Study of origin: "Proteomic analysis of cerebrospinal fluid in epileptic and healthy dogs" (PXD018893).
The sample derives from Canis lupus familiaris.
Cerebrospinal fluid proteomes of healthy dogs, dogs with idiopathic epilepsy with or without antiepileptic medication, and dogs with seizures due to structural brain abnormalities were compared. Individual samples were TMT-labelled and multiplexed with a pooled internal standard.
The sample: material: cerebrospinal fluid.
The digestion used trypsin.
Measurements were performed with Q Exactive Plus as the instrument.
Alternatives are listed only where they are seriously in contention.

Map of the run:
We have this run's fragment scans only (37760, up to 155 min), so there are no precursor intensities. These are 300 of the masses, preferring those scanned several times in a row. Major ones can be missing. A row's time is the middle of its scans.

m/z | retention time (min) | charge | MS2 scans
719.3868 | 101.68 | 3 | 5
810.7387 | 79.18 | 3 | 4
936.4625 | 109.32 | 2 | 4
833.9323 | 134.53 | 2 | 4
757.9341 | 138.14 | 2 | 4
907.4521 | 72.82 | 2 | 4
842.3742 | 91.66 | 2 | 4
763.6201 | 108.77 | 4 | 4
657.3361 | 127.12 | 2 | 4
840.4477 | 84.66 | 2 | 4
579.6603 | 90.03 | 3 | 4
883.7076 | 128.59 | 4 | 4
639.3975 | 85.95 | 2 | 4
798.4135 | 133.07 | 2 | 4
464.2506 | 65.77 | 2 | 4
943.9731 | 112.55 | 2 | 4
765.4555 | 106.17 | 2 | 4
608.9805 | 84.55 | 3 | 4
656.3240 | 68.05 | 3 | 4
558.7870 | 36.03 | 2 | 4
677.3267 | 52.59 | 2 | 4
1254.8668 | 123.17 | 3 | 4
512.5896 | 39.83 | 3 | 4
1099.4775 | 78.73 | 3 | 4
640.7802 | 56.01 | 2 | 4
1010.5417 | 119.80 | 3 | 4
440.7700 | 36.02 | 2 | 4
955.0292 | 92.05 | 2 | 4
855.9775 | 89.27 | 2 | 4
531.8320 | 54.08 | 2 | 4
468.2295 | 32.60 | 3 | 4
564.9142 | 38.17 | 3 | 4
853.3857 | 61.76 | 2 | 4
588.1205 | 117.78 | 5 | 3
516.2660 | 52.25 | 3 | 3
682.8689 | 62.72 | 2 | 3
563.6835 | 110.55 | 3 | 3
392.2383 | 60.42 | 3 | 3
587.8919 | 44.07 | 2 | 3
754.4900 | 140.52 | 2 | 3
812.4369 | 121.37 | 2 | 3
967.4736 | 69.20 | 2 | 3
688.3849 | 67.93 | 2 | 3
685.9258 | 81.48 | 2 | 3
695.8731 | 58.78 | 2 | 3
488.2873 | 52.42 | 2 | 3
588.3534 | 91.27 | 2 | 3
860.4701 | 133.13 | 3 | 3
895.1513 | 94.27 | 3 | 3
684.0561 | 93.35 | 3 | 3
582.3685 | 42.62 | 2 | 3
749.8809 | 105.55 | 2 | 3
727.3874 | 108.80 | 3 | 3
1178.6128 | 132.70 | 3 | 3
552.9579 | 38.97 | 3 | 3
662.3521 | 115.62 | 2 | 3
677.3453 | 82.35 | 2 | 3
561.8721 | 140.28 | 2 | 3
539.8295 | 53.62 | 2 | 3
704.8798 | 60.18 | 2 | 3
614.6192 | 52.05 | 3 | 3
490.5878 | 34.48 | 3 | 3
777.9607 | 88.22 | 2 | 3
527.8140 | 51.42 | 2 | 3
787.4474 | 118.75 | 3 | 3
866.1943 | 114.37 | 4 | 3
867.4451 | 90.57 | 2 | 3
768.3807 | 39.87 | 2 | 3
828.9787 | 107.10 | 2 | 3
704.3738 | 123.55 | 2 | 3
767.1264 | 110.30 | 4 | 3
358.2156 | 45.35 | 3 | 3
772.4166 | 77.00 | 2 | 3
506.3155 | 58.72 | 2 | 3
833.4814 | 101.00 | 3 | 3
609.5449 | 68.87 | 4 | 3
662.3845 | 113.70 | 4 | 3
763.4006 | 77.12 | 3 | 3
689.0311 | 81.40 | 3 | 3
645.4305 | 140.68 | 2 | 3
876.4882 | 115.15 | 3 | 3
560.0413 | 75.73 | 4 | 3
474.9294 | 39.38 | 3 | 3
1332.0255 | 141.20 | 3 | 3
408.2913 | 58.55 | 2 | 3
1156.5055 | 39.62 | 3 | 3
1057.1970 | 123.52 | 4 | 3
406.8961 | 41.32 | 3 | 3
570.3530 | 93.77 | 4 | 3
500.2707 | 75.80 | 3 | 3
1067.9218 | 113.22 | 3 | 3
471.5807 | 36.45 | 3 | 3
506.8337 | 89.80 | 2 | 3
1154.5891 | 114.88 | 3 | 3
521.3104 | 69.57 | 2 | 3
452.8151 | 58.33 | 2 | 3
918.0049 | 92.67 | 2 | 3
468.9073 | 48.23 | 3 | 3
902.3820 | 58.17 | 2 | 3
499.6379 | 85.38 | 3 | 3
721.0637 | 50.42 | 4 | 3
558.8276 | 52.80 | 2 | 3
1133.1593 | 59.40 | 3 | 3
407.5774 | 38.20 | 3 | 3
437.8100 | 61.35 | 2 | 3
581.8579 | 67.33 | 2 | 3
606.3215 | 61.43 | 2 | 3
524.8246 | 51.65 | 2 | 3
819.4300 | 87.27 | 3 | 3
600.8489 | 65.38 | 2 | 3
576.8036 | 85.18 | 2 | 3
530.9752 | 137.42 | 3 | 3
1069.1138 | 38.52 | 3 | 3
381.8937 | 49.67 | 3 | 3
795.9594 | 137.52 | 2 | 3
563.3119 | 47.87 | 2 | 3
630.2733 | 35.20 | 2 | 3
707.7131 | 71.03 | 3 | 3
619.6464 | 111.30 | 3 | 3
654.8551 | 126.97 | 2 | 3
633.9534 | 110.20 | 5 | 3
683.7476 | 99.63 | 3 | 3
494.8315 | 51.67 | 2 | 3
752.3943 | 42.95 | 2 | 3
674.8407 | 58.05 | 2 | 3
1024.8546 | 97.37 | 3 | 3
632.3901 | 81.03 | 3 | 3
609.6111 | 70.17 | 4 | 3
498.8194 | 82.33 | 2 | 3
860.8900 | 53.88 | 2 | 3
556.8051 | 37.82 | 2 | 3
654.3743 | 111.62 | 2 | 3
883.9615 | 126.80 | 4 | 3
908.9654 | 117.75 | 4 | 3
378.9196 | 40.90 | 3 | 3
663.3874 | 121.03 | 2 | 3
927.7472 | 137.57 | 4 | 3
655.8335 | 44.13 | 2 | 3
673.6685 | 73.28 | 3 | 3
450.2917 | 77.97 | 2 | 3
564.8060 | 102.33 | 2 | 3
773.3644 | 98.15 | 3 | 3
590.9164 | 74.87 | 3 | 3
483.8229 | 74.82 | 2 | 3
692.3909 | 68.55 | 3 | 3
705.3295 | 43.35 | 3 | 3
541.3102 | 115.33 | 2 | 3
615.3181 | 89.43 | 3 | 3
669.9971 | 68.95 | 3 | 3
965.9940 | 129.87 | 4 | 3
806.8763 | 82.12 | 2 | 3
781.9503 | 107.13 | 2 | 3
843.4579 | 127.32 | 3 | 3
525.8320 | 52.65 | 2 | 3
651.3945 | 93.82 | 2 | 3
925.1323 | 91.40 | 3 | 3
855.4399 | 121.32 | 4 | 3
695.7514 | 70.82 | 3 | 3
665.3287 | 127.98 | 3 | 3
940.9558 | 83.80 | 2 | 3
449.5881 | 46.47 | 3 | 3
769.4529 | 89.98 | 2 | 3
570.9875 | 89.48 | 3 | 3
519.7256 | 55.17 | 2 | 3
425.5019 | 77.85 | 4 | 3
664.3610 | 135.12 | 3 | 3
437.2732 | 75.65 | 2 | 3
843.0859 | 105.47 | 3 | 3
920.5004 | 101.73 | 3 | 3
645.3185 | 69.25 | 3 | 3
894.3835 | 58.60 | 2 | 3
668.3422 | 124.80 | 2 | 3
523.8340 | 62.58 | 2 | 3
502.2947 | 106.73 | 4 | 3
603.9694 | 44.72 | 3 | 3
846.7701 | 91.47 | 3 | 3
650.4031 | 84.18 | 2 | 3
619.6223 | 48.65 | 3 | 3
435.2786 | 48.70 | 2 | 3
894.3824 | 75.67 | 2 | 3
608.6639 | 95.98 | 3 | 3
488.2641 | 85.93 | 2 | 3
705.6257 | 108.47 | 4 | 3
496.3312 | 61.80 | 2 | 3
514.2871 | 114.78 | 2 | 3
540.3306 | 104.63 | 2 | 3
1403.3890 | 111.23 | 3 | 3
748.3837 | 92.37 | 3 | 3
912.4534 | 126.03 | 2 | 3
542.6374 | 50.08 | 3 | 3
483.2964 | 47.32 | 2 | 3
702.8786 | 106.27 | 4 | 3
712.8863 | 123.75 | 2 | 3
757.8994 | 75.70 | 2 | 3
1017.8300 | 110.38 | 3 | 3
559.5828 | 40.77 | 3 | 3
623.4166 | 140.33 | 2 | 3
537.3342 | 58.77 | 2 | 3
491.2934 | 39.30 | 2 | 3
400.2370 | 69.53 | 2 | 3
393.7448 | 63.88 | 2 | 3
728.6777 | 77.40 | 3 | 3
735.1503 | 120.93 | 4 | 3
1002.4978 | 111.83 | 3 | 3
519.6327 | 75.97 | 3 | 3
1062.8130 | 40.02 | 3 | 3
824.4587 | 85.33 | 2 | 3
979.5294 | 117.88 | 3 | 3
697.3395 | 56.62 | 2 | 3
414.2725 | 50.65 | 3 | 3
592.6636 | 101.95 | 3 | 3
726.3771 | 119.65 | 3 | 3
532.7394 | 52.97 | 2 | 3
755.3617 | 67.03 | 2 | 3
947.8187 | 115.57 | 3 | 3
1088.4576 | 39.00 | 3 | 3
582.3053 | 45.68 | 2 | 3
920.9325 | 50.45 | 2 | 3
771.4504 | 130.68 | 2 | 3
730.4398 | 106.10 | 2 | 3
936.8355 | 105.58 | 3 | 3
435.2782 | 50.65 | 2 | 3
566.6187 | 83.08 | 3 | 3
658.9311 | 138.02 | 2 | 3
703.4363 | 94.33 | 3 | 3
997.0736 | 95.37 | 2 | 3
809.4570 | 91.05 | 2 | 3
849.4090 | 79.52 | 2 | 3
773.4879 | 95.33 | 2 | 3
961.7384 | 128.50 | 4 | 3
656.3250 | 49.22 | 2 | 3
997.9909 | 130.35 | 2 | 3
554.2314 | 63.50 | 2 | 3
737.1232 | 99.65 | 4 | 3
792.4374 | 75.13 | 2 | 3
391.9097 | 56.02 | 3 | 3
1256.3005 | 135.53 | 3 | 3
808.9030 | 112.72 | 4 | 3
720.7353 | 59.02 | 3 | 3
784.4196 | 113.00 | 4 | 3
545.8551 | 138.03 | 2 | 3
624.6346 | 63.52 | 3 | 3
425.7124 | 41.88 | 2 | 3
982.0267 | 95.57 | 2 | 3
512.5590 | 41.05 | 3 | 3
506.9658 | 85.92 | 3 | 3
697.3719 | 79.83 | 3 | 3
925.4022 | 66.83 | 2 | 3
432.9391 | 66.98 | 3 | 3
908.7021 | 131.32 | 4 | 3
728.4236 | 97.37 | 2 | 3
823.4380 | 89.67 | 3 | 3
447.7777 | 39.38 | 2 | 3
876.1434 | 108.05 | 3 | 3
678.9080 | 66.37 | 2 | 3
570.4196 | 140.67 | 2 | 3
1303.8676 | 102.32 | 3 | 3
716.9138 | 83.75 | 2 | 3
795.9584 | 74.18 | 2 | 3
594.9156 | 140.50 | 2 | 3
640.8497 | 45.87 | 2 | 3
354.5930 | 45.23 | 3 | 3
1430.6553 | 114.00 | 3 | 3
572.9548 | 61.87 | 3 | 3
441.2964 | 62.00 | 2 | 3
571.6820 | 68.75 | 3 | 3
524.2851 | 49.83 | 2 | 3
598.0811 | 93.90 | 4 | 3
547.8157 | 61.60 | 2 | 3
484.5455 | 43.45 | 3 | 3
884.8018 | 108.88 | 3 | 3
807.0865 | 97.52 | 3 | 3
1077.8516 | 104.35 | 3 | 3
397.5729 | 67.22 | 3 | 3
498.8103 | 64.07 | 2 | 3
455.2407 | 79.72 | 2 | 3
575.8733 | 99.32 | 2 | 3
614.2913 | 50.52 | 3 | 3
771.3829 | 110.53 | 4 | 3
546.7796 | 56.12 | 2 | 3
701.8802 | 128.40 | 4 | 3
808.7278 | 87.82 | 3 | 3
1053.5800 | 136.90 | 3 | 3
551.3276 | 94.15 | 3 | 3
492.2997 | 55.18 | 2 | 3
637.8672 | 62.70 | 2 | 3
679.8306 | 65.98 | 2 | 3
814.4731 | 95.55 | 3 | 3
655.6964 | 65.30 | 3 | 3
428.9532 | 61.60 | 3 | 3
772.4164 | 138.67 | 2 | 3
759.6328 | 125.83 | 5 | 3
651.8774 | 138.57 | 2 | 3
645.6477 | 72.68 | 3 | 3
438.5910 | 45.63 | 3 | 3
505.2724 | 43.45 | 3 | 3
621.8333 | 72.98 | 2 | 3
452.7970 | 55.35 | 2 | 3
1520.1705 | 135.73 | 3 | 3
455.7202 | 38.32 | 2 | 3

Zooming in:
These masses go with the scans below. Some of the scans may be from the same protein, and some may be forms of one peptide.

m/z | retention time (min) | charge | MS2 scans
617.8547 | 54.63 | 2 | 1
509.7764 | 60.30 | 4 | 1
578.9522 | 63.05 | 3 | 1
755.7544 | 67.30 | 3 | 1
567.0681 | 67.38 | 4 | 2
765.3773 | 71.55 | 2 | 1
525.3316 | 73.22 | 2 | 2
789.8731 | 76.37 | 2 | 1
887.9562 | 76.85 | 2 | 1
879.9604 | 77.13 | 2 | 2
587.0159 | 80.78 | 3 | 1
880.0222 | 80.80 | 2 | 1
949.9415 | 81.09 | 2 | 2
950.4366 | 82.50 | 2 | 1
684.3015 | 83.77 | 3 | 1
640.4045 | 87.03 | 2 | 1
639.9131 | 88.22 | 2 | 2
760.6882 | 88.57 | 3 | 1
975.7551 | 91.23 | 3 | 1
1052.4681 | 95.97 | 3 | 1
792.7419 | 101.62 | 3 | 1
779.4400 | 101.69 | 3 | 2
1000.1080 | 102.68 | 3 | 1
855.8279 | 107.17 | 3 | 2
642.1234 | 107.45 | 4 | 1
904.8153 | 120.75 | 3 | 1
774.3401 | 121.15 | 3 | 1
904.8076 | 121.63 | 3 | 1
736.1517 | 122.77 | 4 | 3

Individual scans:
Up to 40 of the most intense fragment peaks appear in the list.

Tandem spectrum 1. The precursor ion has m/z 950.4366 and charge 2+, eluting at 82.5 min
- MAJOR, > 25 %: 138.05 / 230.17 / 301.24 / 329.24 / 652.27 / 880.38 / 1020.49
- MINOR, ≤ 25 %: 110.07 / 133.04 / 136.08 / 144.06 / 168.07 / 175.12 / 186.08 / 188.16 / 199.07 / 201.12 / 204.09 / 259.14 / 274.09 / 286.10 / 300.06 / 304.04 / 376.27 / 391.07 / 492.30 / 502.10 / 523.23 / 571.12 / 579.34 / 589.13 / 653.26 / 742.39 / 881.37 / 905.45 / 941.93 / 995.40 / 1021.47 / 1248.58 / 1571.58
Sequences that fit:
- [+229.1629]-VYSYYN[+0.9840]LDESC[+57.0215]TR (very strong, 99%)
Protein: Complement C3 (C3, A0A8C0NYP3)
Fragment annotation: 133.04 -> immonium C(cam); 136.08 -> immonium Y; 175.12 -> y1; 230.17 -> whole tag; 259.14 -> y2-NH3; 301.24 -> a1; 329.24 -> b1; 492.30 -> b2; 523.23 -> y4; 579.34 -> b3; 652.27 -> y5; 742.39 -> b4; 880.38 -> y7; 905.45 -> b5; 941.93 -> p-NH3^2+; 995.40 -> y8; 1020.49 -> b6; 1248.58 -> b8

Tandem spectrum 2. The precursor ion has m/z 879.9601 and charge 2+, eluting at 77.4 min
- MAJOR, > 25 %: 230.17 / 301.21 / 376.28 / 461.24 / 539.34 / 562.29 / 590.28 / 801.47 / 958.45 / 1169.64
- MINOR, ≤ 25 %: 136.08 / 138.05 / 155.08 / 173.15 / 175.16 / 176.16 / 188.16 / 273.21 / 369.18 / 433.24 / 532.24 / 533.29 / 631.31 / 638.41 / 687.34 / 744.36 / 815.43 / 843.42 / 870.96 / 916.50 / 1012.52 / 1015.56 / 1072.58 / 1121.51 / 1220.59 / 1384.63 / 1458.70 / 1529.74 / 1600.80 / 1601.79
Sequences that fit:
- [+229.1629]-AC[+57.0215]EPGVDYVYK[+229.1629] (very strong, 99%)
Protein: Complement C3 (C3, A0A8C0NYP3)
Fragment annotation: 136.08 -> immonium Y; 155.08 -> int. PG; 230.17 -> whole tag; 273.21 -> a1; 301.21 -> b1; 369.18 -> int. PGVD; 376.28 -> y1; 433.24 -> a2; 461.24 -> b2; 532.24 -> int. PGVDY; 539.34 -> y2; 562.29 -> a3; 590.28 -> b3; 631.31 -> int. PGVDYV; 638.41 -> y3; 687.34 -> b4; 744.36 -> b5; 801.47 -> y4; 815.43 -> a6; 843.42 -> b6; 870.96 -> p-H2O^2+; 916.50 -> y5; 958.45 -> b7; 1015.56 -> y6; 1072.58 -> y7; 1121.51 -> b8; 1169.64 -> y8; 1220.59 -> b9

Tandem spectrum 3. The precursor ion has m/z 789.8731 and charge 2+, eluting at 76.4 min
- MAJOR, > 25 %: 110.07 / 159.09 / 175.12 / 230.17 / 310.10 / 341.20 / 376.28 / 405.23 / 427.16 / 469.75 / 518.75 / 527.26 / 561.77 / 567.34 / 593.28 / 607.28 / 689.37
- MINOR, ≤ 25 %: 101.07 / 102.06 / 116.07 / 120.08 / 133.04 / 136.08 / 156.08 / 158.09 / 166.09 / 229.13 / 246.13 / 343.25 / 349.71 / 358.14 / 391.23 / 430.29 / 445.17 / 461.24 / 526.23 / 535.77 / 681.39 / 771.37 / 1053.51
Sequences that fit:
- [+229.1629]-ISHNQEDC[+57.0215]ISF (very strong, 99%)
Protein: Complement C3 (C3, A0A8C0NYP3)
Fragment annotation: 101.07 -> immonium Q; 102.06 -> immonium E; 110.07 -> immonium H; 120.08 -> immonium F; 133.04 -> immonium C(cam); 166.09 -> y1; 230.17 -> whole tag; 343.25 -> b1; 405.23 -> b5^2+; 430.29 -> b2; 461.24 -> b6-NH3^2+; 469.75 -> b6^2+; 518.75 -> b7-NH3^2+; 526.23 -> y4; 527.26 -> b7^2+; 567.34 -> b3; 607.28 -> b8^2+; 681.39 -> b4; 1053.51 -> b7

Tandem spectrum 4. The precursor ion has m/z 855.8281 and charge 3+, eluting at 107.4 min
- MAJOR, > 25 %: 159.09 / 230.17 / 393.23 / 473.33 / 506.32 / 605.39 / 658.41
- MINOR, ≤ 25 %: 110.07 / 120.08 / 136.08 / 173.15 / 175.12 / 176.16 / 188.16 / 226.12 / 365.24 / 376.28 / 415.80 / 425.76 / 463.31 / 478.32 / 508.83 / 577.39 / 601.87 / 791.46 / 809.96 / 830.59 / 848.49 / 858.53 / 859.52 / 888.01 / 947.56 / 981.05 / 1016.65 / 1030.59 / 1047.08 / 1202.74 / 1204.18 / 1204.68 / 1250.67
Sequences that fit:
- [+229.1629]-YLVWGVSTDLWGEK[+229.1629]PK[+229.1629] (very strong, 99%)
Protein: Complement C3 (C3, A0A8C0NYP3)
Fragment annotation: 136.08 -> immonium Y; 159.09 -> immonium W; 230.17 -> whole tag; 365.24 -> a1; 376.28 -> y1; 393.23 -> b1; 415.80 -> y3^2+; 473.33 -> y2; 478.32 -> a2; 506.32 -> b2; 508.83 -> y5^2+; 577.39 -> a3; 601.87 -> y6^2+; 605.39 -> b3; 658.41 -> y7^2+; 791.46 -> b4; 809.96 -> y10^2+; 830.59 -> y3; 848.49 -> b5; 888.01 -> y12^2+; 947.56 -> b6; 981.05 -> y13^2+; 1016.65 -> y5; 1047.08 -> b14^2+; 1202.74 -> y6; 1250.67 -> b9

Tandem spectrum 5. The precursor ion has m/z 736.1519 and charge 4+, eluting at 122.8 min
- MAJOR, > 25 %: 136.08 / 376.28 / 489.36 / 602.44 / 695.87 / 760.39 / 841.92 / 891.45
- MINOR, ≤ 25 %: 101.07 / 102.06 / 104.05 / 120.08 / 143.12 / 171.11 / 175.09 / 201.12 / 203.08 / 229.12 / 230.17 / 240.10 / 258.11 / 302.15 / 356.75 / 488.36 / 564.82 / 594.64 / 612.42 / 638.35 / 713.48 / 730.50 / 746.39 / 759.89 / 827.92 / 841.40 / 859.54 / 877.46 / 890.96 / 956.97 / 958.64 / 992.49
Sequences that fit:
- [+229.1629]-K[+229.1629]EPAEDFDEYVMAVEQIIK[+229.1629] (very strong, 99%)
Protein: Complement C3 (C3, A0A8C0NYP3)
Fragment annotation: 101.07 -> immonium Q; 102.06 -> immonium E; 104.05 -> immonium M; 120.08 -> immonium F; 136.08 -> immonium Y; 143.12 -> int. AV-CO; 171.11 -> int. AV; 175.09 -> int. MA-CO; 201.12 -> int. VE-CO; 203.08 -> int. MA; 229.12 -> int. VE; 230.17 -> whole tag; 240.10 -> int. EQ-H2O; 258.11 -> int. EQ; 302.15 -> int. VMA; 376.28 -> y1; 489.36 -> y2; 564.82 -> b6^2+; 602.44 -> y3; 638.35 -> b7^2+; 695.87 -> b8^2+; 713.48 -> y4-NH3; 730.50 -> y4; 760.39 -> b9^2+; 841.92 -> b10^2+; 859.54 -> y5; 891.45 -> b11^2+; 956.97 -> b12^2+; 992.49 -> b13^2+

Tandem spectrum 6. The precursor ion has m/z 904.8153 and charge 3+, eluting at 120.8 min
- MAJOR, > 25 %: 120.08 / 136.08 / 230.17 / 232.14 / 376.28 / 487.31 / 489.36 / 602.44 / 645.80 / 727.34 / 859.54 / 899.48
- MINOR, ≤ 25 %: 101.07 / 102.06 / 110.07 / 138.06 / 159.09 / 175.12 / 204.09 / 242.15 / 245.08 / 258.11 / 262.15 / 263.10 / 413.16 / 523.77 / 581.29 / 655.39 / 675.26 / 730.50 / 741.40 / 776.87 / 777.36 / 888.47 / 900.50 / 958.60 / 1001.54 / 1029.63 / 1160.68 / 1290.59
Against scan 5, the neutral mass is about 229.15 Da lighter. The peaks in common include scan 5's y1, y2, y3, y4 and y5. Shifted by that mass, divided by the ion's charge: that scan's b7^2+ to 523.77, b8^2+ to 581.29, b9^2+ to 645.80, b10^2+ to 727.34, b11^2+ to 776.87.
Sequences that fit:
- K[+229.1629]EPAEDFDEYVMAVEQIIK[+229.1629] (weak, 60%)
- [+229.1629]-KEPAEDFDEYVMAVEQIIK[+229.1629] (weak, 40%)
Protein: Complement C3 (C3, A0A8C0NYP3)
Fragment annotation for the first candidate: 101.07 -> immonium Q; 102.06 -> immonium E; 120.08 -> immonium F; 136.08 -> immonium Y; 230.17 -> whole tag; 242.15 -> int. QI; 245.08 -> int. ED; 258.11 -> int. EQ; 263.10 -> int. DF; 376.28 -> y1; 413.16 -> int. PAED; 487.31 -> b2; 489.36 -> y2; 523.77 -> b7^2+; 581.29 -> b8^2+; 602.44 -> y3; 645.80 -> b9^2+; 655.39 -> b4; 675.26 -> int. PAEDFD; 727.34 -> b10^2+; 730.50 -> y4; 776.87 -> b11^2+; 859.54 -> y5; 958.60 -> y6; 1029.63 -> y7; 1160.68 -> y8; 1290.59 -> b9

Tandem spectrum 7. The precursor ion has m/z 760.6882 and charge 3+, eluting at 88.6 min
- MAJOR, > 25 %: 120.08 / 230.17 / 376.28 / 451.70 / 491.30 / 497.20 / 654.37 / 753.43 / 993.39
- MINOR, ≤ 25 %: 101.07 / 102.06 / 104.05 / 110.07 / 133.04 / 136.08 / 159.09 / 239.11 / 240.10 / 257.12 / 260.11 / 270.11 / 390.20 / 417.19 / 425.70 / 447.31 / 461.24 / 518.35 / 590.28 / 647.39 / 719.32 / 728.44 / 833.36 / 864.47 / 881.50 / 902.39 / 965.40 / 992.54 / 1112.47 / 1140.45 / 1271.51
Sequences that fit:
- [+229.1629]-C[+57.0215]AEENC[+57.0215]FMQQVYDK[+229.1629] (very strong, 99%)
Protein: Complement C3 (C3, A0A8C0NYP3)
Fragment annotation: 101.07 -> immonium Q; 102.06 -> immonium E; 104.05 -> immonium M; 120.08 -> immonium F; 133.04 -> immonium C(cam); 136.08 -> immonium Y; 230.17 -> whole tag; 257.12 -> int. QQ; 260.11 -> int. MQ; 376.28 -> y1; 390.20 -> b1; 461.24 -> b2; 491.30 -> y2; 590.28 -> b3; 654.37 -> y3; 719.32 -> b4; 753.43 -> y4; 833.36 -> b5; 864.47 -> y5-NH3; 881.50 -> y5; 965.40 -> a6; 993.39 -> b6; 1112.47 -> a7; 1140.45 -> b7; 1271.51 -> b8

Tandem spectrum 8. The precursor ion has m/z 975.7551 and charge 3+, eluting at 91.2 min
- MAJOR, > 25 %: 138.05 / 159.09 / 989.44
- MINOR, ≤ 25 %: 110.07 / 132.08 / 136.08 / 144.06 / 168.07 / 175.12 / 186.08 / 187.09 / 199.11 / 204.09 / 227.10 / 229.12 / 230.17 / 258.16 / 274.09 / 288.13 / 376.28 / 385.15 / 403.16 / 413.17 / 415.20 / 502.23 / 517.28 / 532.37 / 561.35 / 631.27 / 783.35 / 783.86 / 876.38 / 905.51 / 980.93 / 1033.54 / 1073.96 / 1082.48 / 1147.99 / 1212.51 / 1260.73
Sequences that fit:
- DTWVEMWPEADEC[+57.0215]QDEENEK[+229.1629]R (very strong, 99%)
Protein: Complement C3 (C3, A0A8C0NYP3)
Fragment annotation: 159.09 -> immonium W; 175.12 -> y1; 199.11 -> int. PE-CO; 227.10 -> int. PE; 229.12 -> int. VE; 230.17 -> whole tag; 288.13 -> int. TW; 385.15 -> b3-H2O; 403.16 -> b3; 413.17 -> int. PEAD; 415.20 -> int. WVE; 502.23 -> b4; 517.28 -> y6^2+; 532.37 -> y2; 631.27 -> b5; 783.35 -> y10^2+; 876.38 -> y12^2+; 980.93 -> y14-NH3^2+; 989.44 -> y14^2+; 1033.54 -> y6; 1073.96 -> y15-NH3^2+; 1082.48 -> y15^2+; 1147.99 -> y16^2+; 1212.51 -> y17^2+

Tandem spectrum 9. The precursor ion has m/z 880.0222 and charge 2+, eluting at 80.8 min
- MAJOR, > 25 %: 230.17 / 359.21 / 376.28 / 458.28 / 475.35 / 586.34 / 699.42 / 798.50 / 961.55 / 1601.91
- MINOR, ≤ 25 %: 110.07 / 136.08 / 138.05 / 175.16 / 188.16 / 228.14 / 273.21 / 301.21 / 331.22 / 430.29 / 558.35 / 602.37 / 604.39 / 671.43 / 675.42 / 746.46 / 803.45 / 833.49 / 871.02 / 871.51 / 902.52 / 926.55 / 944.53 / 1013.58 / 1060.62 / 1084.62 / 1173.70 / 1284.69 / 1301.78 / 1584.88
Sequences that fit:
- [+229.1629]-EVQLVQSAAEVK[+229.1629] (very strong, 99%)
Protein: Ig-like domain-containing protein (A0A8C0RAQ3)
Fragment annotation: 228.14 -> int. VQ; 230.17 -> whole tag; 331.22 -> a1; 359.21 -> b1; 376.28 -> y1; 430.29 -> a2; 458.28 -> b2; 475.35 -> y2; 558.35 -> a3; 586.34 -> b3; 604.39 -> y3; 671.43 -> a4; 675.42 -> y4; 699.42 -> b4; 746.46 -> y5; 798.50 -> b5; 833.49 -> y6; 871.02 -> p-H2O^2+; 871.51 -> p-NH3^2+; 926.55 -> b6; 944.53 -> y7-NH3; 961.55 -> y7; 1013.58 -> b7; 1060.62 -> y8; 1084.62 -> b8; 1173.70 -> y9; 1284.69 -> b10

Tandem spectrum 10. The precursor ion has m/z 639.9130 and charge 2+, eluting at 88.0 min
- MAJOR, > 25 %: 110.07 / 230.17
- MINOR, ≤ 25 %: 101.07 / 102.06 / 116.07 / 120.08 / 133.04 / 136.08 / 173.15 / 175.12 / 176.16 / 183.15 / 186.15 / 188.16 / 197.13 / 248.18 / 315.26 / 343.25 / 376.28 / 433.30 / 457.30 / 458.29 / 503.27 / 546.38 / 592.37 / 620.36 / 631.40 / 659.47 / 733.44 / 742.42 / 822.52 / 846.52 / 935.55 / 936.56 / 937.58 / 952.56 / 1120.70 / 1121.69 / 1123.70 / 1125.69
Sequences that fit:
- [+229.1629]-INYIIGK[+229.1629] (very strong, 99%)
Protein: Complement C3 (C3, A0A8C0NYP3)
Fragment annotation: 136.08 -> immonium Y; 230.17 -> whole tag; 315.26 -> a1; 343.25 -> b1; 376.28 -> y1; 433.30 -> y2; 457.30 -> b2; 546.38 -> y3; 592.37 -> a3; 620.36 -> b3; 631.40 -> p-NH3^2+; 659.47 -> y4; 733.44 -> b4; 822.52 -> y5; 846.52 -> b5

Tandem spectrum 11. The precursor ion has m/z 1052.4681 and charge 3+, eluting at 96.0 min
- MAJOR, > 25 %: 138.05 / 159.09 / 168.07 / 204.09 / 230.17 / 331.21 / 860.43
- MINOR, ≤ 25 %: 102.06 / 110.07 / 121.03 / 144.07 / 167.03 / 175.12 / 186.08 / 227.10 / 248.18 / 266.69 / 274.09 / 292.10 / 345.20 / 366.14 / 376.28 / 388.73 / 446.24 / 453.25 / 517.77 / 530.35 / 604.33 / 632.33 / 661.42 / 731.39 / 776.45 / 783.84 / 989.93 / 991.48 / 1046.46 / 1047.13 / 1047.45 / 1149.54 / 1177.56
Sequences that fit:
- [+229.1629]-DTWVEMWPEADEC[+57.0215]QDEEN[+0.9840]EK[+229.1629]R (very strong, 99%)
Protein: Complement C3 (C3, A0A8C0NYP3)
Fragment annotation: 102.06 -> immonium E; 159.09 -> immonium W; 175.12 -> y1; 227.10 -> int. PE; 230.17 -> whole tag; 266.69 -> y2^2+; 331.21 -> y3^2+; 345.20 -> b1; 388.73 -> y4^2+; 446.24 -> b2; 453.25 -> y5^2+; 517.77 -> y6^2+; 604.33 -> a3; 632.33 -> b3; 661.42 -> y3; 731.39 -> b4; 776.45 -> y4; 783.84 -> y10^2+; 860.43 -> b5; 989.93 -> y14^2+; 991.48 -> b6; 1046.46 -> p-H2O^3+; 1177.56 -> b7

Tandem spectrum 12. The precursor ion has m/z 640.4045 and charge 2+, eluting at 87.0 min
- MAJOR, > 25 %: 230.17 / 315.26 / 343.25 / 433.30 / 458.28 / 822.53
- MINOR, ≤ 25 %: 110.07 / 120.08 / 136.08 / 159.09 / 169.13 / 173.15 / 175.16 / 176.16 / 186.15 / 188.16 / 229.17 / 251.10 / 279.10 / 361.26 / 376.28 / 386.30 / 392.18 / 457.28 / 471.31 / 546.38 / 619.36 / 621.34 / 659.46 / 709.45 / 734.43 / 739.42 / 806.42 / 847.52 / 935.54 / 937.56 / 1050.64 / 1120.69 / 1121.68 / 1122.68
Against scan 10, this peptide measures about 0.98 Da heavier. Recurring here: scan 10's b1, y1, y2, y3, y4 and y5. Moved by the same mass: scan 10's b2 to 458.28, b3 to 621.34, b4 to 734.43, b5 to 847.52.
Sequences that fit:
- [+229.1629]-IN[+0.9840]YIIGK[+229.1629] (very strong, 99%)
Protein: Complement C3 (C3, A0A8C0NYP3)
Fragment annotation: 136.08 -> immonium Y; 230.17 -> whole tag; 251.10 -> int. N[+0.9840]Y-CO; 279.10 -> int. N[+0.9840]Y; 315.26 -> a1; 343.25 -> b1; 376.28 -> y1; 392.18 -> int. N[+0.9840]YI; 433.30 -> y2; 458.28 -> b2; 546.38 -> y3; 621.34 -> b3; 659.46 -> y4; 734.43 -> b4; 822.53 -> y5; 847.52 -> b5; 937.56 -> y6

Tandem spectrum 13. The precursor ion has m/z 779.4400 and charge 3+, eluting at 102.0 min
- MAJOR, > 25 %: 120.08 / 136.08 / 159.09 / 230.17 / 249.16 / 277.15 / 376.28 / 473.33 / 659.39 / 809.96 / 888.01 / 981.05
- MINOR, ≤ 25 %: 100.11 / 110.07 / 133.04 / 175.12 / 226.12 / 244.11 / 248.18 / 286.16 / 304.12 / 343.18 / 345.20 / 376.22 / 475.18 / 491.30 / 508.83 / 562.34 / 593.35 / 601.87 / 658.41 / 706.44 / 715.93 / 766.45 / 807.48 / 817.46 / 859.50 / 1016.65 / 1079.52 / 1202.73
Compared with scan 4, the neutral mass is about 229.16 Da lighter. Recurring here: that scan's y5, y5^2+, y6, y6^2+, y7^2+, y10^2+, y12^2+ and y13^2+. Shifted by that mass: scan 4's b2 to 277.15, b3 to 376.22.
Sequences that fit:
- YLVWGVSTDLWGEK[+229.1629]PK[+229.1629] (very strong, 99%)
Protein: Complement C3 (C3, A0A8C0NYP3)
Fragment annotation: 136.08 -> immonium Y; 159.09 -> immonium W; 230.17 -> whole tag; 244.11 -> int. WG; 249.16 -> a2; 277.15 -> b2; 286.16 -> int. VW; 304.12 -> int. STD; 343.18 -> int. VWG; 376.22 -> b3; 376.28 -> y1; 473.33 -> y2; 508.83 -> y5^2+; 593.35 -> y6-NH3^2+; 601.87 -> y6^2+; 658.41 -> y7^2+; 715.93 -> y8^2+; 766.45 -> y9^2+; 809.96 -> y10^2+; 859.50 -> y11^2+; 888.01 -> y12^2+; 981.05 -> y13^2+; 1016.65 -> y5; 1202.73 -> y6

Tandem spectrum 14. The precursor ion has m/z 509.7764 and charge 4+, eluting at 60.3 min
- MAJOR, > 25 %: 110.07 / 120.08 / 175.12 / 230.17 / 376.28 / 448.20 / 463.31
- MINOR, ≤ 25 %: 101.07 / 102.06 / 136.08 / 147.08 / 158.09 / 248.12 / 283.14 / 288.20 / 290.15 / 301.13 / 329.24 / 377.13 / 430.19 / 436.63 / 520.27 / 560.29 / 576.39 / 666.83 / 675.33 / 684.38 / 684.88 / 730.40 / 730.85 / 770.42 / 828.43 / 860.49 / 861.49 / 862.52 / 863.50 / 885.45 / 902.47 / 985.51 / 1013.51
Sequences that fit:
- FYHPEK[+229.1629]EDGQLSK[+229.1629] (strong, 85%)
Protein: Complement C3 (C3, A0A8C0NYP3)
Fragment annotation: 101.07 -> immonium Q; 102.06 -> immonium E; 110.07 -> immonium H; 120.08 -> immonium F; 136.08 -> immonium Y; 230.17 -> whole tag; 283.14 -> a2; 301.13 -> int. YH; 376.28 -> y1; 430.19 -> b3-H2O; 448.20 -> b3; 463.31 -> y2; 576.39 -> y3; 666.83 -> b9^2+; 730.85 -> b10^2+; 828.43 -> int. PEK[+229.1629]ED; 885.45 -> int. PEK[+229.1629]EDG

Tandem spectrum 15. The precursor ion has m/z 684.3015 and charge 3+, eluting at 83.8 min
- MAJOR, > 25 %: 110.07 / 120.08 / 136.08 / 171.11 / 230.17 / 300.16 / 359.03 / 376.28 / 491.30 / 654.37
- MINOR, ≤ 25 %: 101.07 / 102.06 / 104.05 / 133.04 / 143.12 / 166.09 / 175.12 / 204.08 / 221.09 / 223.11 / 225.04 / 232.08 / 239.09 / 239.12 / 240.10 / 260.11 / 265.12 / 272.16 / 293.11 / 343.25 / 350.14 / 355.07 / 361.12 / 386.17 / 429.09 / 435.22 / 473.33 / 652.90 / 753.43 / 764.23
Against scan 7, this peptide measures about 229.16 Da lighter. Recurring here: scan 7's y1, y2, y3 and y4. Shifted by that mass: that scan's b2 to 232.08, b3 to 361.12, b6 to 764.23.
Sequences that fit:
- C[+57.0215]AEENC[+57.0215]FMQQVYDK[+229.1629] (very strong, 99%)
Protein: Complement C3 (C3, A0A8C0NYP3)
Fragment annotation: 101.07 -> immonium Q; 102.06 -> immonium E; 104.05 -> immonium M; 120.08 -> immonium F; 133.04 -> a1; 136.08 -> immonium Y; 204.08 -> a2; 230.17 -> whole tag; 232.08 -> b2; 260.11 -> int. MQ; 361.12 -> b3; 376.28 -> y1; 491.30 -> y2; 654.37 -> y3; 753.43 -> y4; 764.23 -> b6

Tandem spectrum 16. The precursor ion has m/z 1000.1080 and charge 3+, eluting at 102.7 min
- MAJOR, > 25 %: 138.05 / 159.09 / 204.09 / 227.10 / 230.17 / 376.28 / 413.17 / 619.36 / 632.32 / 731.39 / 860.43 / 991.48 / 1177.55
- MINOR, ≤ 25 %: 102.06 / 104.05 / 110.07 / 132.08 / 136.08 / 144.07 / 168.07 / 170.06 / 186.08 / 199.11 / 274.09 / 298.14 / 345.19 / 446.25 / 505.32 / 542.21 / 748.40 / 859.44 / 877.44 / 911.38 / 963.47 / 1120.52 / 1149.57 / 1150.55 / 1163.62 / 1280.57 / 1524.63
Against scan 11, the neutral mass is about 157.08 Da lighter. Shared peaks include scan 11's b1, b2, b3, b4, b5, b6 and b7. Moved by the same mass, divided by the ion's charge: that scan's y4 to 619.36 (y3 here), y14^2+ to 911.38 (y13^2+ here).
Sequences that fit:
- [+229.1629]-DTWVEMWPEADEC[+57.0215]QDEENEK[+229.1629] (very strong, 99%)
Protein: Complement C3 (C3, A0A8C0NYP3)
Fragment annotation: 102.06 -> immonium E; 104.05 -> immonium M; 159.09 -> immonium W; 199.11 -> int. PE-CO; 227.10 -> int. PE; 230.17 -> whole tag; 298.14 -> int. PEA; 345.19 -> b1; 376.28 -> y1; 413.17 -> int. PEAD; 446.25 -> b2; 505.32 -> y2; 542.21 -> int. PEADE; 619.36 -> y3; 632.32 -> b3; 731.39 -> b4; 748.40 -> y4; 859.44 -> y5-H2O; 860.43 -> b5; 877.44 -> y5; 911.38 -> y13^2+; 991.48 -> b6; 1120.52 -> y7; 1177.55 -> b7; 1280.57 -> y8; 1524.63 -> y10

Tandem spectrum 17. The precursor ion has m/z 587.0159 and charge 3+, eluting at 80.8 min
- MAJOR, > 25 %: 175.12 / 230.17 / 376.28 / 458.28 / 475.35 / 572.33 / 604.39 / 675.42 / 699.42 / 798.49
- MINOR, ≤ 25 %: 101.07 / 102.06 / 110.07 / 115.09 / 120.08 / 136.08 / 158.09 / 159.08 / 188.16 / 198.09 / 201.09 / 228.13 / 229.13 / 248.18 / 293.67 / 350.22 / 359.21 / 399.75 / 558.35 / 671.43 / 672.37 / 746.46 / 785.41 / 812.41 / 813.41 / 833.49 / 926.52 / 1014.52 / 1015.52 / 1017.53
The same neutral mass as scan 9, in a different charge state and at about the same time. Shared peaks include scan 9's b4, b5, y1, y2, y3, y4, y5 and y6.
Sequences that fit:
- [+229.1629]-EVQLVQSAAEVK[+229.1629] (very strong, 99%)
Protein: Ig-like domain-containing protein (A0A8C0RAQ3)
Fragment annotation: 101.07 -> immonium Q; 102.06 -> immonium E; 159.08 -> int. SA; 201.09 -> int. AE; 228.13 -> int. VQ; 230.17 -> whole tag; 359.21 -> b1; 376.28 -> y1; 458.28 -> b2; 475.35 -> y2; 558.35 -> a3; 604.39 -> y3; 671.43 -> a4; 675.42 -> y4; 699.42 -> b4; 746.46 -> y5; 798.49 -> b5; 833.49 -> y6

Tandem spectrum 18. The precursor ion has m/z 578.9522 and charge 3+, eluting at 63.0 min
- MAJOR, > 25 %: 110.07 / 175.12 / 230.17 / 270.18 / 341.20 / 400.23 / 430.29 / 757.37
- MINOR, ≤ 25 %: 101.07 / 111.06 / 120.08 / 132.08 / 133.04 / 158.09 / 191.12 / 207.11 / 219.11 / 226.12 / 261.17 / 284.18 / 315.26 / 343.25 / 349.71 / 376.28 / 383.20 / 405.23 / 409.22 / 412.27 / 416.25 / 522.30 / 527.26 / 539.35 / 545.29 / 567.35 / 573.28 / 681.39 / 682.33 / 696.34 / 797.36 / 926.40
Relative to scan 3, the neutral mass is about 156.10 Da heavier. Recurring here: scan 3's b1, b2, b3, b4, b5^2+ and b7^2+. Moved by the same mass: that scan's y4 to 682.33 (y5 here).
Sequences that fit:
- [+229.1629]-ISHNQEDC[+57.0215]ISFR (very strong, 99%)
Protein: Complement C3 (C3, A0A8C0NYP3)
Fragment annotation: 101.07 -> immonium Q; 110.07 -> immonium H; 120.08 -> immonium F; 133.04 -> immonium C(cam); 158.09 -> y1-NH3; 175.12 -> y1; 230.17 -> whole tag; 284.18 -> b3^2+; 315.26 -> a1; 341.20 -> b4^2+; 343.25 -> b1; 405.23 -> b5^2+; 409.22 -> y3; 412.27 -> b2-H2O; 430.29 -> b2; 522.30 -> y4; 527.26 -> b7^2+; 539.35 -> a3; 567.35 -> b3; 573.28 -> p-NH3^3+; 681.39 -> b4; 682.33 -> y5; 797.36 -> y6; 926.40 -> y7

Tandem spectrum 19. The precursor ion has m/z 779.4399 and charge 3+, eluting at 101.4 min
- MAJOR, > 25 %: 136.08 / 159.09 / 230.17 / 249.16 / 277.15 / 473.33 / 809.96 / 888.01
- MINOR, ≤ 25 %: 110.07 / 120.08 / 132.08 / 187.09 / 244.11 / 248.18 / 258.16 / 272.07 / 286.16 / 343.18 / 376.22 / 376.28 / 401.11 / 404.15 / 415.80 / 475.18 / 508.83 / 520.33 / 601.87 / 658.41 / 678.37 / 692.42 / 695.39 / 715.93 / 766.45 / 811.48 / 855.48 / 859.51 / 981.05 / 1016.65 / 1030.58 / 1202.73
Same precursor as scan 13. Shared peaks include that scan's y6^2+, y7^2+, y8^2+, y9^2+, y10^2+, y11^2+, y12^2+ and y13^2+.
Sequences that fit:
- YLVWGVSTDLWGEK[+229.1629]PK[+229.1629] (very strong, 99%)
Protein: Complement C3 (C3, A0A8C0NYP3)
Fragment annotation: 136.08 -> immonium Y; 159.09 -> immonium W; 230.17 -> whole tag; 244.11 -> int. WG; 249.16 -> a2; 258.16 -> int. VW-CO; 277.15 -> b2; 286.16 -> int. VW; 343.18 -> int. VWG; 376.22 -> b3; 376.28 -> y1; 415.80 -> y3^2+; 473.33 -> y2; 508.83 -> y5^2+; 601.87 -> y6^2+; 658.41 -> y7^2+; 715.93 -> y8^2+; 766.45 -> y9^2+; 809.96 -> y10^2+; 859.51 -> y11^2+; 888.01 -> y12^2+; 981.05 -> y13^2+; 1016.65 -> y5; 1030.58 -> y14^2+; 1202.73 -> y6

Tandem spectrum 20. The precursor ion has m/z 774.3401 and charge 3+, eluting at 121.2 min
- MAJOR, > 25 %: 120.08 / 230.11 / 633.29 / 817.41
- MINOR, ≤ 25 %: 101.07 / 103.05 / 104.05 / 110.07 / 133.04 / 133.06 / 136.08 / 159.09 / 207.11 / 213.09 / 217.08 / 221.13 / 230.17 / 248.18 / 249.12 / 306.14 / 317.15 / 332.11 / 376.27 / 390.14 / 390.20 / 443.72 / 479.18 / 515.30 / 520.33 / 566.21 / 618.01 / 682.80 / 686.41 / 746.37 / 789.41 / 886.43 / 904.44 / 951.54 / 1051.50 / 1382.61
Sequences that fit:
- [+229.1629]-C[+57.0215]QDLASFTDDMITFGC[+57.0215]PN (very strong, 99%)
Protein: Complement C3 (C3, A0A8C0NYP3)
Fragment annotation: 101.07 -> immonium Q; 104.05 -> immonium M; 120.08 -> immonium F; 133.04 -> immonium C(cam); 133.06 -> y1; 213.09 -> y2-NH3; 217.08 -> int. TD; 221.13 -> int. FT-CO; 230.11 -> y2; 230.17 -> whole tag; 249.12 -> int. FT; 306.14 -> int. ASF; 332.11 -> int. TDD; 390.14 -> y3; 390.20 -> b1; 479.18 -> int. FTDD; 633.29 -> b3; 746.37 -> b4; 789.41 -> a5; 817.41 -> b5; 886.43 -> b6-H2O; 904.44 -> b6; 1051.50 -> b7; 1382.61 -> b10

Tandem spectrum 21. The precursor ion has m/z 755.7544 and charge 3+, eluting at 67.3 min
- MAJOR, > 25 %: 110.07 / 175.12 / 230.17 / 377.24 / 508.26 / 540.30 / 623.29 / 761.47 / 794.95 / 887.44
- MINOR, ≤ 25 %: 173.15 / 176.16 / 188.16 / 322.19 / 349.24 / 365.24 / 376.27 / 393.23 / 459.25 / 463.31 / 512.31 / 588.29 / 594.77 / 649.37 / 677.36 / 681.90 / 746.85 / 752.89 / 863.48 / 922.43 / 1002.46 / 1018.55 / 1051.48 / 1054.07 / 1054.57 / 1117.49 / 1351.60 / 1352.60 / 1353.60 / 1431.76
Compared with scan 14, this peptide measures about 229.16 Da heavier. Recurring here: that scan's y1 and y2. Shifted by that mass: that scan's b3 to 677.36.
Sequences that fit:
- [+229.1629]-FYHPEK[+229.1629]EDGQLSK[+229.1629] (very strong, 99%)
Protein: Complement C3 (C3, A0A8C0NYP3)
Fragment annotation: 110.07 -> immonium H; 230.17 -> whole tag; 349.24 -> a1; 376.27 -> y1; 377.24 -> b1; 463.31 -> y2; 512.31 -> a2; 540.30 -> b2; 649.37 -> a3; 677.36 -> b3; 681.90 -> y8^2+; 752.89 -> b8^2+; 761.47 -> y5; 794.95 -> y10^2+; 863.48 -> y11^2+

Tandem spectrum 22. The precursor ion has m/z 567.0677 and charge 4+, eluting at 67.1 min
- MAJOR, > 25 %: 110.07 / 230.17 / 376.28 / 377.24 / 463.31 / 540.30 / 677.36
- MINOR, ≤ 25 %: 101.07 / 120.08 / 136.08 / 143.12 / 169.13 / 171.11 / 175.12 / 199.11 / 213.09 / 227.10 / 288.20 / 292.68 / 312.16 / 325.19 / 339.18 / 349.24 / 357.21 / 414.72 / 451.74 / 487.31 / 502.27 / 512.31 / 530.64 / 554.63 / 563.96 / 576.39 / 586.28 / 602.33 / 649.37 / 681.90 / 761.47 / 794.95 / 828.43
The same neutral mass as scan 21, at another charge and at about the same time. The peaks in common include that scan's b1, b2, b3, y1, y2, y5, y8^2+ and y10^2+.
Sequences that fit:
- [+229.1629]-FYHPEK[+229.1629]EDGQLSK[+229.1629] (very strong, 99%)
Protein: Complement C3 (C3, A0A8C0NYP3)
Fragment annotation: 101.07 -> immonium Q; 110.07 -> immonium H; 120.08 -> immonium F; 136.08 -> immonium Y; 199.11 -> int. PE-CO; 227.10 -> int. PE; 230.17 -> whole tag; 339.18 -> b3^2+; 349.24 -> a1; 376.28 -> y1; 377.24 -> b1; 463.31 -> y2; 487.31 -> int. EK[+229.1629]; 502.27 -> b8^3+; 512.31 -> a2; 540.30 -> b2; 563.96 -> b10^3+; 576.39 -> y3; 649.37 -> a3; 677.36 -> b3; 681.90 -> y8^2+; 761.47 -> y5; 794.95 -> y10^2+; 828.43 -> int. PEK[+229.1629]ED

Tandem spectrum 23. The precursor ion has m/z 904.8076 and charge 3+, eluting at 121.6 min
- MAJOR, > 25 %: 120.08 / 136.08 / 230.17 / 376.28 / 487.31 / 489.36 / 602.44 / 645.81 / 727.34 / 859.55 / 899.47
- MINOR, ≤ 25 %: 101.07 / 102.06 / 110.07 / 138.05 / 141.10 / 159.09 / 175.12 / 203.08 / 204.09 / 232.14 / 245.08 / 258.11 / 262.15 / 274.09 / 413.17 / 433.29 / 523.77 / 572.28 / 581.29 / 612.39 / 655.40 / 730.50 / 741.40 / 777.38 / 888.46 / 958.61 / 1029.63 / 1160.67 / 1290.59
Compared with scan 5, this peptide measures about 229.18 Da lighter. The peaks in common include that scan's y1, y2, y3, y4 and y5. Shifted by that mass, divided by the ion's charge: scan 5's b7^2+ to 523.77, b8^2+ to 581.29, b9^2+ to 645.81, b10^2+ to 727.34.
Sequences that fit:
- K[+229.1629]EPAEDFDEYVMAVEQIIK[+229.1629] (moderate, 70%)
- [+229.1629]-KEPAEDFDEYVMAVEQIIK[+229.1629] (very weak, 30%)
Protein: Complement C3 (C3, A0A8C0NYP3)
Fragment annotation for the first candidate: 101.07 -> immonium Q; 102.06 -> immonium E; 120.08 -> immonium F; 136.08 -> immonium Y; 203.08 -> int. MA; 230.17 -> whole tag; 245.08 -> int. ED; 258.11 -> int. EQ; 376.28 -> y1; 413.17 -> int. PAED; 487.31 -> b2; 489.36 -> y2; 523.77 -> b7^2+; 572.28 -> b8-H2O^2+; 581.29 -> b8^2+; 602.44 -> y3; 645.81 -> b9^2+; 655.40 -> b4; 727.34 -> b10^2+; 730.50 -> y4; 859.55 -> y5; 899.47 -> b6; 958.61 -> y6; 1029.63 -> y7; 1160.67 -> y8; 1290.59 -> b9

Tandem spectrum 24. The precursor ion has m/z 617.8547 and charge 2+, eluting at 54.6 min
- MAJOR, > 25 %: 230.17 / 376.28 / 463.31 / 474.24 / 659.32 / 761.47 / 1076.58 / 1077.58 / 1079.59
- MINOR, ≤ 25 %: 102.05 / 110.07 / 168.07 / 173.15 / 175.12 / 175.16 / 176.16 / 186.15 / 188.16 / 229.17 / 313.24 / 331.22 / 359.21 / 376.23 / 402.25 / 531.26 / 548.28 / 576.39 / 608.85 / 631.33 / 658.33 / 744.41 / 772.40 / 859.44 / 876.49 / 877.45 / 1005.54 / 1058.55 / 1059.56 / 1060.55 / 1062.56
Compared with scan 14, this peptide measures about 801.38 Da lighter. Recurring here: that scan's y1, y2 and y3.
Sequences that fit:
- [+229.1629]-EDGQLSK[+229.1629] (very strong, 99%)
Protein: Complement C3 (C3, A0A8C0NYP3)
Fragment annotation: 102.05 -> immonium E; 230.17 -> whole tag; 331.22 -> a1; 359.21 -> b1; 376.28 -> y1; 463.31 -> y2; 474.24 -> b2; 531.26 -> b3; 576.39 -> y3; 608.85 -> p-H2O^2+; 631.33 -> a4; 659.32 -> b4; 744.41 -> a5; 761.47 -> y5; 772.40 -> b5; 859.44 -> b6; 876.49 -> y6

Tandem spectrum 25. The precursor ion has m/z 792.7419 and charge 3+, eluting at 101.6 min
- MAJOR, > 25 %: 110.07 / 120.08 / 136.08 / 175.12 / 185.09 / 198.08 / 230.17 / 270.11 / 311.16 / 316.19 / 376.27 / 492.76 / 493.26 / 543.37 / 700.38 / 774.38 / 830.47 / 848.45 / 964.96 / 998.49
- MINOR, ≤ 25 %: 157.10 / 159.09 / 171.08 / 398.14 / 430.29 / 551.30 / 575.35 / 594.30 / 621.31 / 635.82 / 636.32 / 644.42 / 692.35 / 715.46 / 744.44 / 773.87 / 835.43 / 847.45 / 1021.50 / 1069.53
Sequences that fit:
- [+229.1629]-VTLTADTSTSTAYMELSSLR (very strong, 99%)
Protein: Ig-like domain-containing protein (A0A8C0RAQ3)
Fragment annotation: 136.08 -> immonium Y; 175.12 -> y1; 230.17 -> whole tag; 316.19 -> int. TLT; 430.29 -> b2; 543.37 -> b3; 575.35 -> y5; 644.42 -> b4; 715.46 -> b5; 773.87 -> y14^2+; 835.43 -> y7; 964.96 -> y18-H2O^2+; 998.49 -> y8; 1069.53 -> y9

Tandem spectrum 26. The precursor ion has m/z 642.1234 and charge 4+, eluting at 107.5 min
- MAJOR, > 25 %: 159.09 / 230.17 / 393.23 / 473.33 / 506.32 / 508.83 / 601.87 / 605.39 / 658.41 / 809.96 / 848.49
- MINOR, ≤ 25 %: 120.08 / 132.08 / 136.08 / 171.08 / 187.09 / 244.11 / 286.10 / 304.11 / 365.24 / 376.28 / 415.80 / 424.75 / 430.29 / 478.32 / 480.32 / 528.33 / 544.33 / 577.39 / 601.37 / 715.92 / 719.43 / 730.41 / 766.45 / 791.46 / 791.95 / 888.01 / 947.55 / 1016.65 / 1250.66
Same neutral mass as scan 4, at another charge and at about the same time. Shared peaks include scan 4's y2, y3^2+, y5, y5^2+, y6^2+, y7^2+, y10^2+ and y12^2+.
Sequences that fit:
- [+229.1629]-YLVWGVSTDLWGEK[+229.1629]PK[+229.1629] (very strong, 99%)
Protein: Complement C3 (C3, A0A8C0NYP3)
Fragment annotation: 136.08 -> immonium Y; 159.09 -> immonium W; 230.17 -> whole tag; 244.11 -> int. WG; 286.10 -> int. STD-H2O; 304.11 -> int. STD; 365.24 -> a1; 376.28 -> y1; 393.23 -> b1; 415.80 -> y3^2+; 473.33 -> y2; 478.32 -> a2; 480.32 -> y4^2+; 506.32 -> b2; 508.83 -> y5^2+; 544.33 -> int. GEK[+229.1629]; 577.39 -> a3; 601.87 -> y6^2+; 605.39 -> b3; 658.41 -> y7^2+; 715.92 -> y8^2+; 730.41 -> int. WGEK[+229.1629]; 766.45 -> y9^2+; 791.46 -> b4; 809.96 -> y10^2+; 848.49 -> b5; 888.01 -> y12^2+; 947.55 -> b6; 1016.65 -> y5; 1250.66 -> b9

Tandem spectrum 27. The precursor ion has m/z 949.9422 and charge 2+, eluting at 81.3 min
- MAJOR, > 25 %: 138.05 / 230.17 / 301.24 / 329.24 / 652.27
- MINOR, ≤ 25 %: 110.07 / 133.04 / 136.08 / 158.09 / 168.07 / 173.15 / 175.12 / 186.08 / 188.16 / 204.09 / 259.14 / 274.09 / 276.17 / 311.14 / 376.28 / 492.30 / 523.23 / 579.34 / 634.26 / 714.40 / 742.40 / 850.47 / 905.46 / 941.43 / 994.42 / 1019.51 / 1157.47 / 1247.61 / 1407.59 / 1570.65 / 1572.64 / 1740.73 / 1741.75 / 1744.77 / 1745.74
Compared with scan 1, this peptide measures about 0.99 Da lighter. Shared peaks include scan 1's b1, b2, b3, b4, b5, y1, y4 and y5. Moved by the same mass: that scan's b6 to 1019.51, b8 to 1247.61, y8 to 994.42.
Sequences that fit:
- [+229.1629]-VYSYYNLDESC[+57.0215]TR (very strong, 99%)
Protein: Complement C3 (C3, A0A8C0NYP3)
Fragment annotation: 133.04 -> immonium C(cam); 136.08 -> immonium Y; 158.09 -> y1-NH3; 175.12 -> y1; 230.17 -> whole tag; 259.14 -> y2-NH3; 276.17 -> y2; 301.24 -> a1; 329.24 -> b1; 492.30 -> b2; 523.23 -> y4; 579.34 -> b3; 634.26 -> y5-H2O; 652.27 -> y5; 742.40 -> b4; 905.46 -> b5; 941.43 -> p-NH3^2+; 994.42 -> y8; 1019.51 -> b6; 1247.61 -> b8; 1407.59 -> y11; 1570.65 -> y12

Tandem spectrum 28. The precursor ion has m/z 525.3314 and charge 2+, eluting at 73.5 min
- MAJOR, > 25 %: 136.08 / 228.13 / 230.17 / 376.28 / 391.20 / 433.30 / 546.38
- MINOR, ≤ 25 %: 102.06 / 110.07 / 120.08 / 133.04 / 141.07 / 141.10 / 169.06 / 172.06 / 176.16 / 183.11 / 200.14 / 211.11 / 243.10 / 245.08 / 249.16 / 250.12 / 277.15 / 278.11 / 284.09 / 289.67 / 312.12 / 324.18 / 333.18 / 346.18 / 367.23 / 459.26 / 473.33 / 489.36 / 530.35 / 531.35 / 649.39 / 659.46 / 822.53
Compared with scan 10, this peptide measures about 229.16 Da lighter. Recurring here: that scan's y1, y2, y3, y4 and y5. Moved by the same mass: that scan's b2 to 228.13, b3 to 391.20.
Sequences that fit:
- INYIIGK[+229.1629] (very strong, 98%)
Protein: Complement C3 (C3, A0A8C0NYP3)
Fragment annotation: 136.08 -> immonium Y; 200.14 -> a2; 211.11 -> b2-NH3; 228.13 -> b2; 230.17 -> whole tag; 249.16 -> int. YI-CO; 250.12 -> int. NY-CO; 277.15 -> int. YI; 278.11 -> int. NY; 376.28 -> y1; 391.20 -> b3; 433.30 -> y2; 546.38 -> y3; 659.46 -> y4; 822.53 -> y5

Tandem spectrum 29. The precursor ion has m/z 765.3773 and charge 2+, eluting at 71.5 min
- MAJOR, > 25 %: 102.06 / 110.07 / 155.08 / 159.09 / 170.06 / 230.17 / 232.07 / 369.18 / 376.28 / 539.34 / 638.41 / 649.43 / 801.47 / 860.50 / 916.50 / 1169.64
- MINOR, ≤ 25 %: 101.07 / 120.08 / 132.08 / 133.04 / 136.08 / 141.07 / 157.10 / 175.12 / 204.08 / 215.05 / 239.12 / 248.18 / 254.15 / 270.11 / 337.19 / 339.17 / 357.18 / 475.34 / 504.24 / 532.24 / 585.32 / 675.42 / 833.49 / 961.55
Compared with scan 2, this peptide measures about 229.17 Da lighter. Shared peaks include that scan's y1, y2, y3, y4, y5 and y8. Moved by the same mass: that scan's b2 to 232.07.
Sequences that fit:
- AC[+57.0215]EPGVDYVYK[+229.1629] (very strong, 99%)
Protein: Complement C3 (C3, A0A8C0NYP3)
Fragment annotation: 102.06 -> immonium E; 133.04 -> immonium C(cam); 136.08 -> immonium Y; 204.08 -> a2; 230.17 -> whole tag; 232.07 -> b2; 254.15 -> int. PGV; 369.18 -> int. PGVD; 376.28 -> y1; 532.24 -> int. PGVDY; 539.34 -> y2; 585.32 -> y8^2+; 638.41 -> y3; 801.47 -> y4; 916.50 -> y5; 1169.64 -> y8

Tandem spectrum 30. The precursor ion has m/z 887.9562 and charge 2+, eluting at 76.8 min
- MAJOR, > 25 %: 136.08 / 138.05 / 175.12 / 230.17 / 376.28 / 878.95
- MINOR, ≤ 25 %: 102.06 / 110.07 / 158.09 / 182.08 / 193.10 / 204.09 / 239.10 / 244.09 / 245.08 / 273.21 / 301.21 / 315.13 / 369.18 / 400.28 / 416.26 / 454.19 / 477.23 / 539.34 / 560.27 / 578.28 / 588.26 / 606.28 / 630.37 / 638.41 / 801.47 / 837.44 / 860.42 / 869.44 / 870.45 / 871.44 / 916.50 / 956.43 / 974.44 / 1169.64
Sequences that fit: none found

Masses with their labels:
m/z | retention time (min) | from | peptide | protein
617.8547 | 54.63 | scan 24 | [+229.1629]-EDGQLSK[+229.1629] | Complement C3 (A0A8C0NYP3)
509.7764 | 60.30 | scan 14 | FYHPEK[+229.1629]EDGQLSK[+229.1629] | Complement C3 (A0A8C0NYP3)
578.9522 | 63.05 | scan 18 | [+229.1629]-ISHNQEDC[+57.0215]ISFR | Complement C3 (A0A8C0NYP3)
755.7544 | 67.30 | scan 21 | [+229.1629]-FYHPEK[+229.1629]EDGQLSK[+229.1629] | Complement C3 (A0A8C0NYP3)
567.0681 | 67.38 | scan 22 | [+229.1629]-FYHPEK[+229.1629]EDGQLSK[+229.1629] | Complement C3 (A0A8C0NYP3)
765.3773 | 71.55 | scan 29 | AC[+57.0215]EPGVDYVYK[+229.1629] | Complement C3 (A0A8C0NYP3)
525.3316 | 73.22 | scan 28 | INYIIGK[+229.1629] | Complement C3 (A0A8C0NYP3)
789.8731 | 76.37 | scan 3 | [+229.1629]-ISHNQEDC[+57.0215]ISF | Complement C3 (A0A8C0NYP3)
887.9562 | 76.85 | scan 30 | unknown | -
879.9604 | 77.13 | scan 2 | [+229.1629]-AC[+57.0215]EPGVDYVYK[+229.1629] | Complement C3 (A0A8C0NYP3)
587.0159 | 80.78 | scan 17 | [+229.1629]-EVQLVQSAAEVK[+229.1629] | Ig-like domain-containing protein (A0A8C0RAQ3)
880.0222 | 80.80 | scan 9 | [+229.1629]-EVQLVQSAAEVK[+229.1629] | Ig-like domain-containing protein (A0A8C0RAQ3)
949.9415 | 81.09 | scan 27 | [+229.1629]-VYSYYNLDESC[+57.0215]TR | Complement C3 (A0A8C0NYP3)
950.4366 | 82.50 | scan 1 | [+229.1629]-VYSYYN[+0.9840]LDESC[+57.0215]TR | Complement C3 (A0A8C0NYP3)
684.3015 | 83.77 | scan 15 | C[+57.0215]AEENC[+57.0215]FMQQVYDK[+229.1629] | Complement C3 (A0A8C0NYP3)
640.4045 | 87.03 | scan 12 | [+229.1629]-IN[+0.9840]YIIGK[+229.1629] | Complement C3 (A0A8C0NYP3)
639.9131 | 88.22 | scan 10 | [+229.1629]-INYIIGK[+229.1629] | Complement C3 (A0A8C0NYP3)
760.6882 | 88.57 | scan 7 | [+229.1629]-C[+57.0215]AEENC[+57.0215]FMQQVYDK[+229.1629] | Complement C3 (A0A8C0NYP3)
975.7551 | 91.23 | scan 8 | DTWVEMWPEADEC[+57.0215]QDEENEK[+229.1629]R | Complement C3 (A0A8C0NYP3)
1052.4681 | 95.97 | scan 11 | [+229.1629]-DTWVEMWPEADEC[+57.0215]QDEEN[+0.9840]EK[+229.1629]R | Complement C3 (A0A8C0NYP3)
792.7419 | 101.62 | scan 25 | [+229.1629]-VTLTADTSTSTAYMELSSLR | Ig-like domain-containing protein (A0A8C0RAQ3)
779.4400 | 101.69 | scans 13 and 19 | YLVWGVSTDLWGEK[+229.1629]PK[+229.1629] | Complement C3 (A0A8C0NYP3)
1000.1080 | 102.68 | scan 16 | [+229.1629]-DTWVEMWPEADEC[+57.0215]QDEENEK[+229.1629] | Complement C3 (A0A8C0NYP3)
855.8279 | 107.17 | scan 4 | [+229.1629]-YLVWGVSTDLWGEK[+229.1629]PK[+229.1629] | Complement C3 (A0A8C0NYP3)
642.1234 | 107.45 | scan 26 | [+229.1629]-YLVWGVSTDLWGEK[+229.1629]PK[+229.1629] | Complement C3 (A0A8C0NYP3)
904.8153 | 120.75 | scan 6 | K[+229.1629]EPAEDFDEYVMAVEQIIK[+229.1629] (site uncertain) | Complement C3 (A0A8C0NYP3)
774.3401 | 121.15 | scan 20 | [+229.1629]-C[+57.0215]QDLASFTDDMITFGC[+57.0215]PN | Complement C3 (A0A8C0NYP3)
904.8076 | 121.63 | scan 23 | K[+229.1629]EPAEDFDEYVMAVEQIIK[+229.1629] (site uncertain) | Complement C3 (A0A8C0NYP3)
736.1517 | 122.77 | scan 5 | [+229.1629]-K[+229.1629]EPAEDFDEYVMAVEQIIK[+229.1629] | Complement C3 (A0A8C0NYP3)

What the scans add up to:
- Scans 1, 2, 3, 4, 5, 6, 7, 8, 10, 11, 12, 13, 14, 15, 16, 18, 19, 20, 21, 22, 23, 24, 26, 27, 28 and 29: 13 peptides of Complement C3 (C3, A0A8C0NYP3). These scans cover residues 1501-1512, 1529-1554, 1563-1576, 1586-1596, 1602-1620 and 1652-1713 of its 1713 residues.
- Scans 9, 17 and 25: 2 peptides of Ig-like domain-containing protein (A0A8C0RAQ3). These scans cover residues 1-12 and 68-87 of its 117 residues.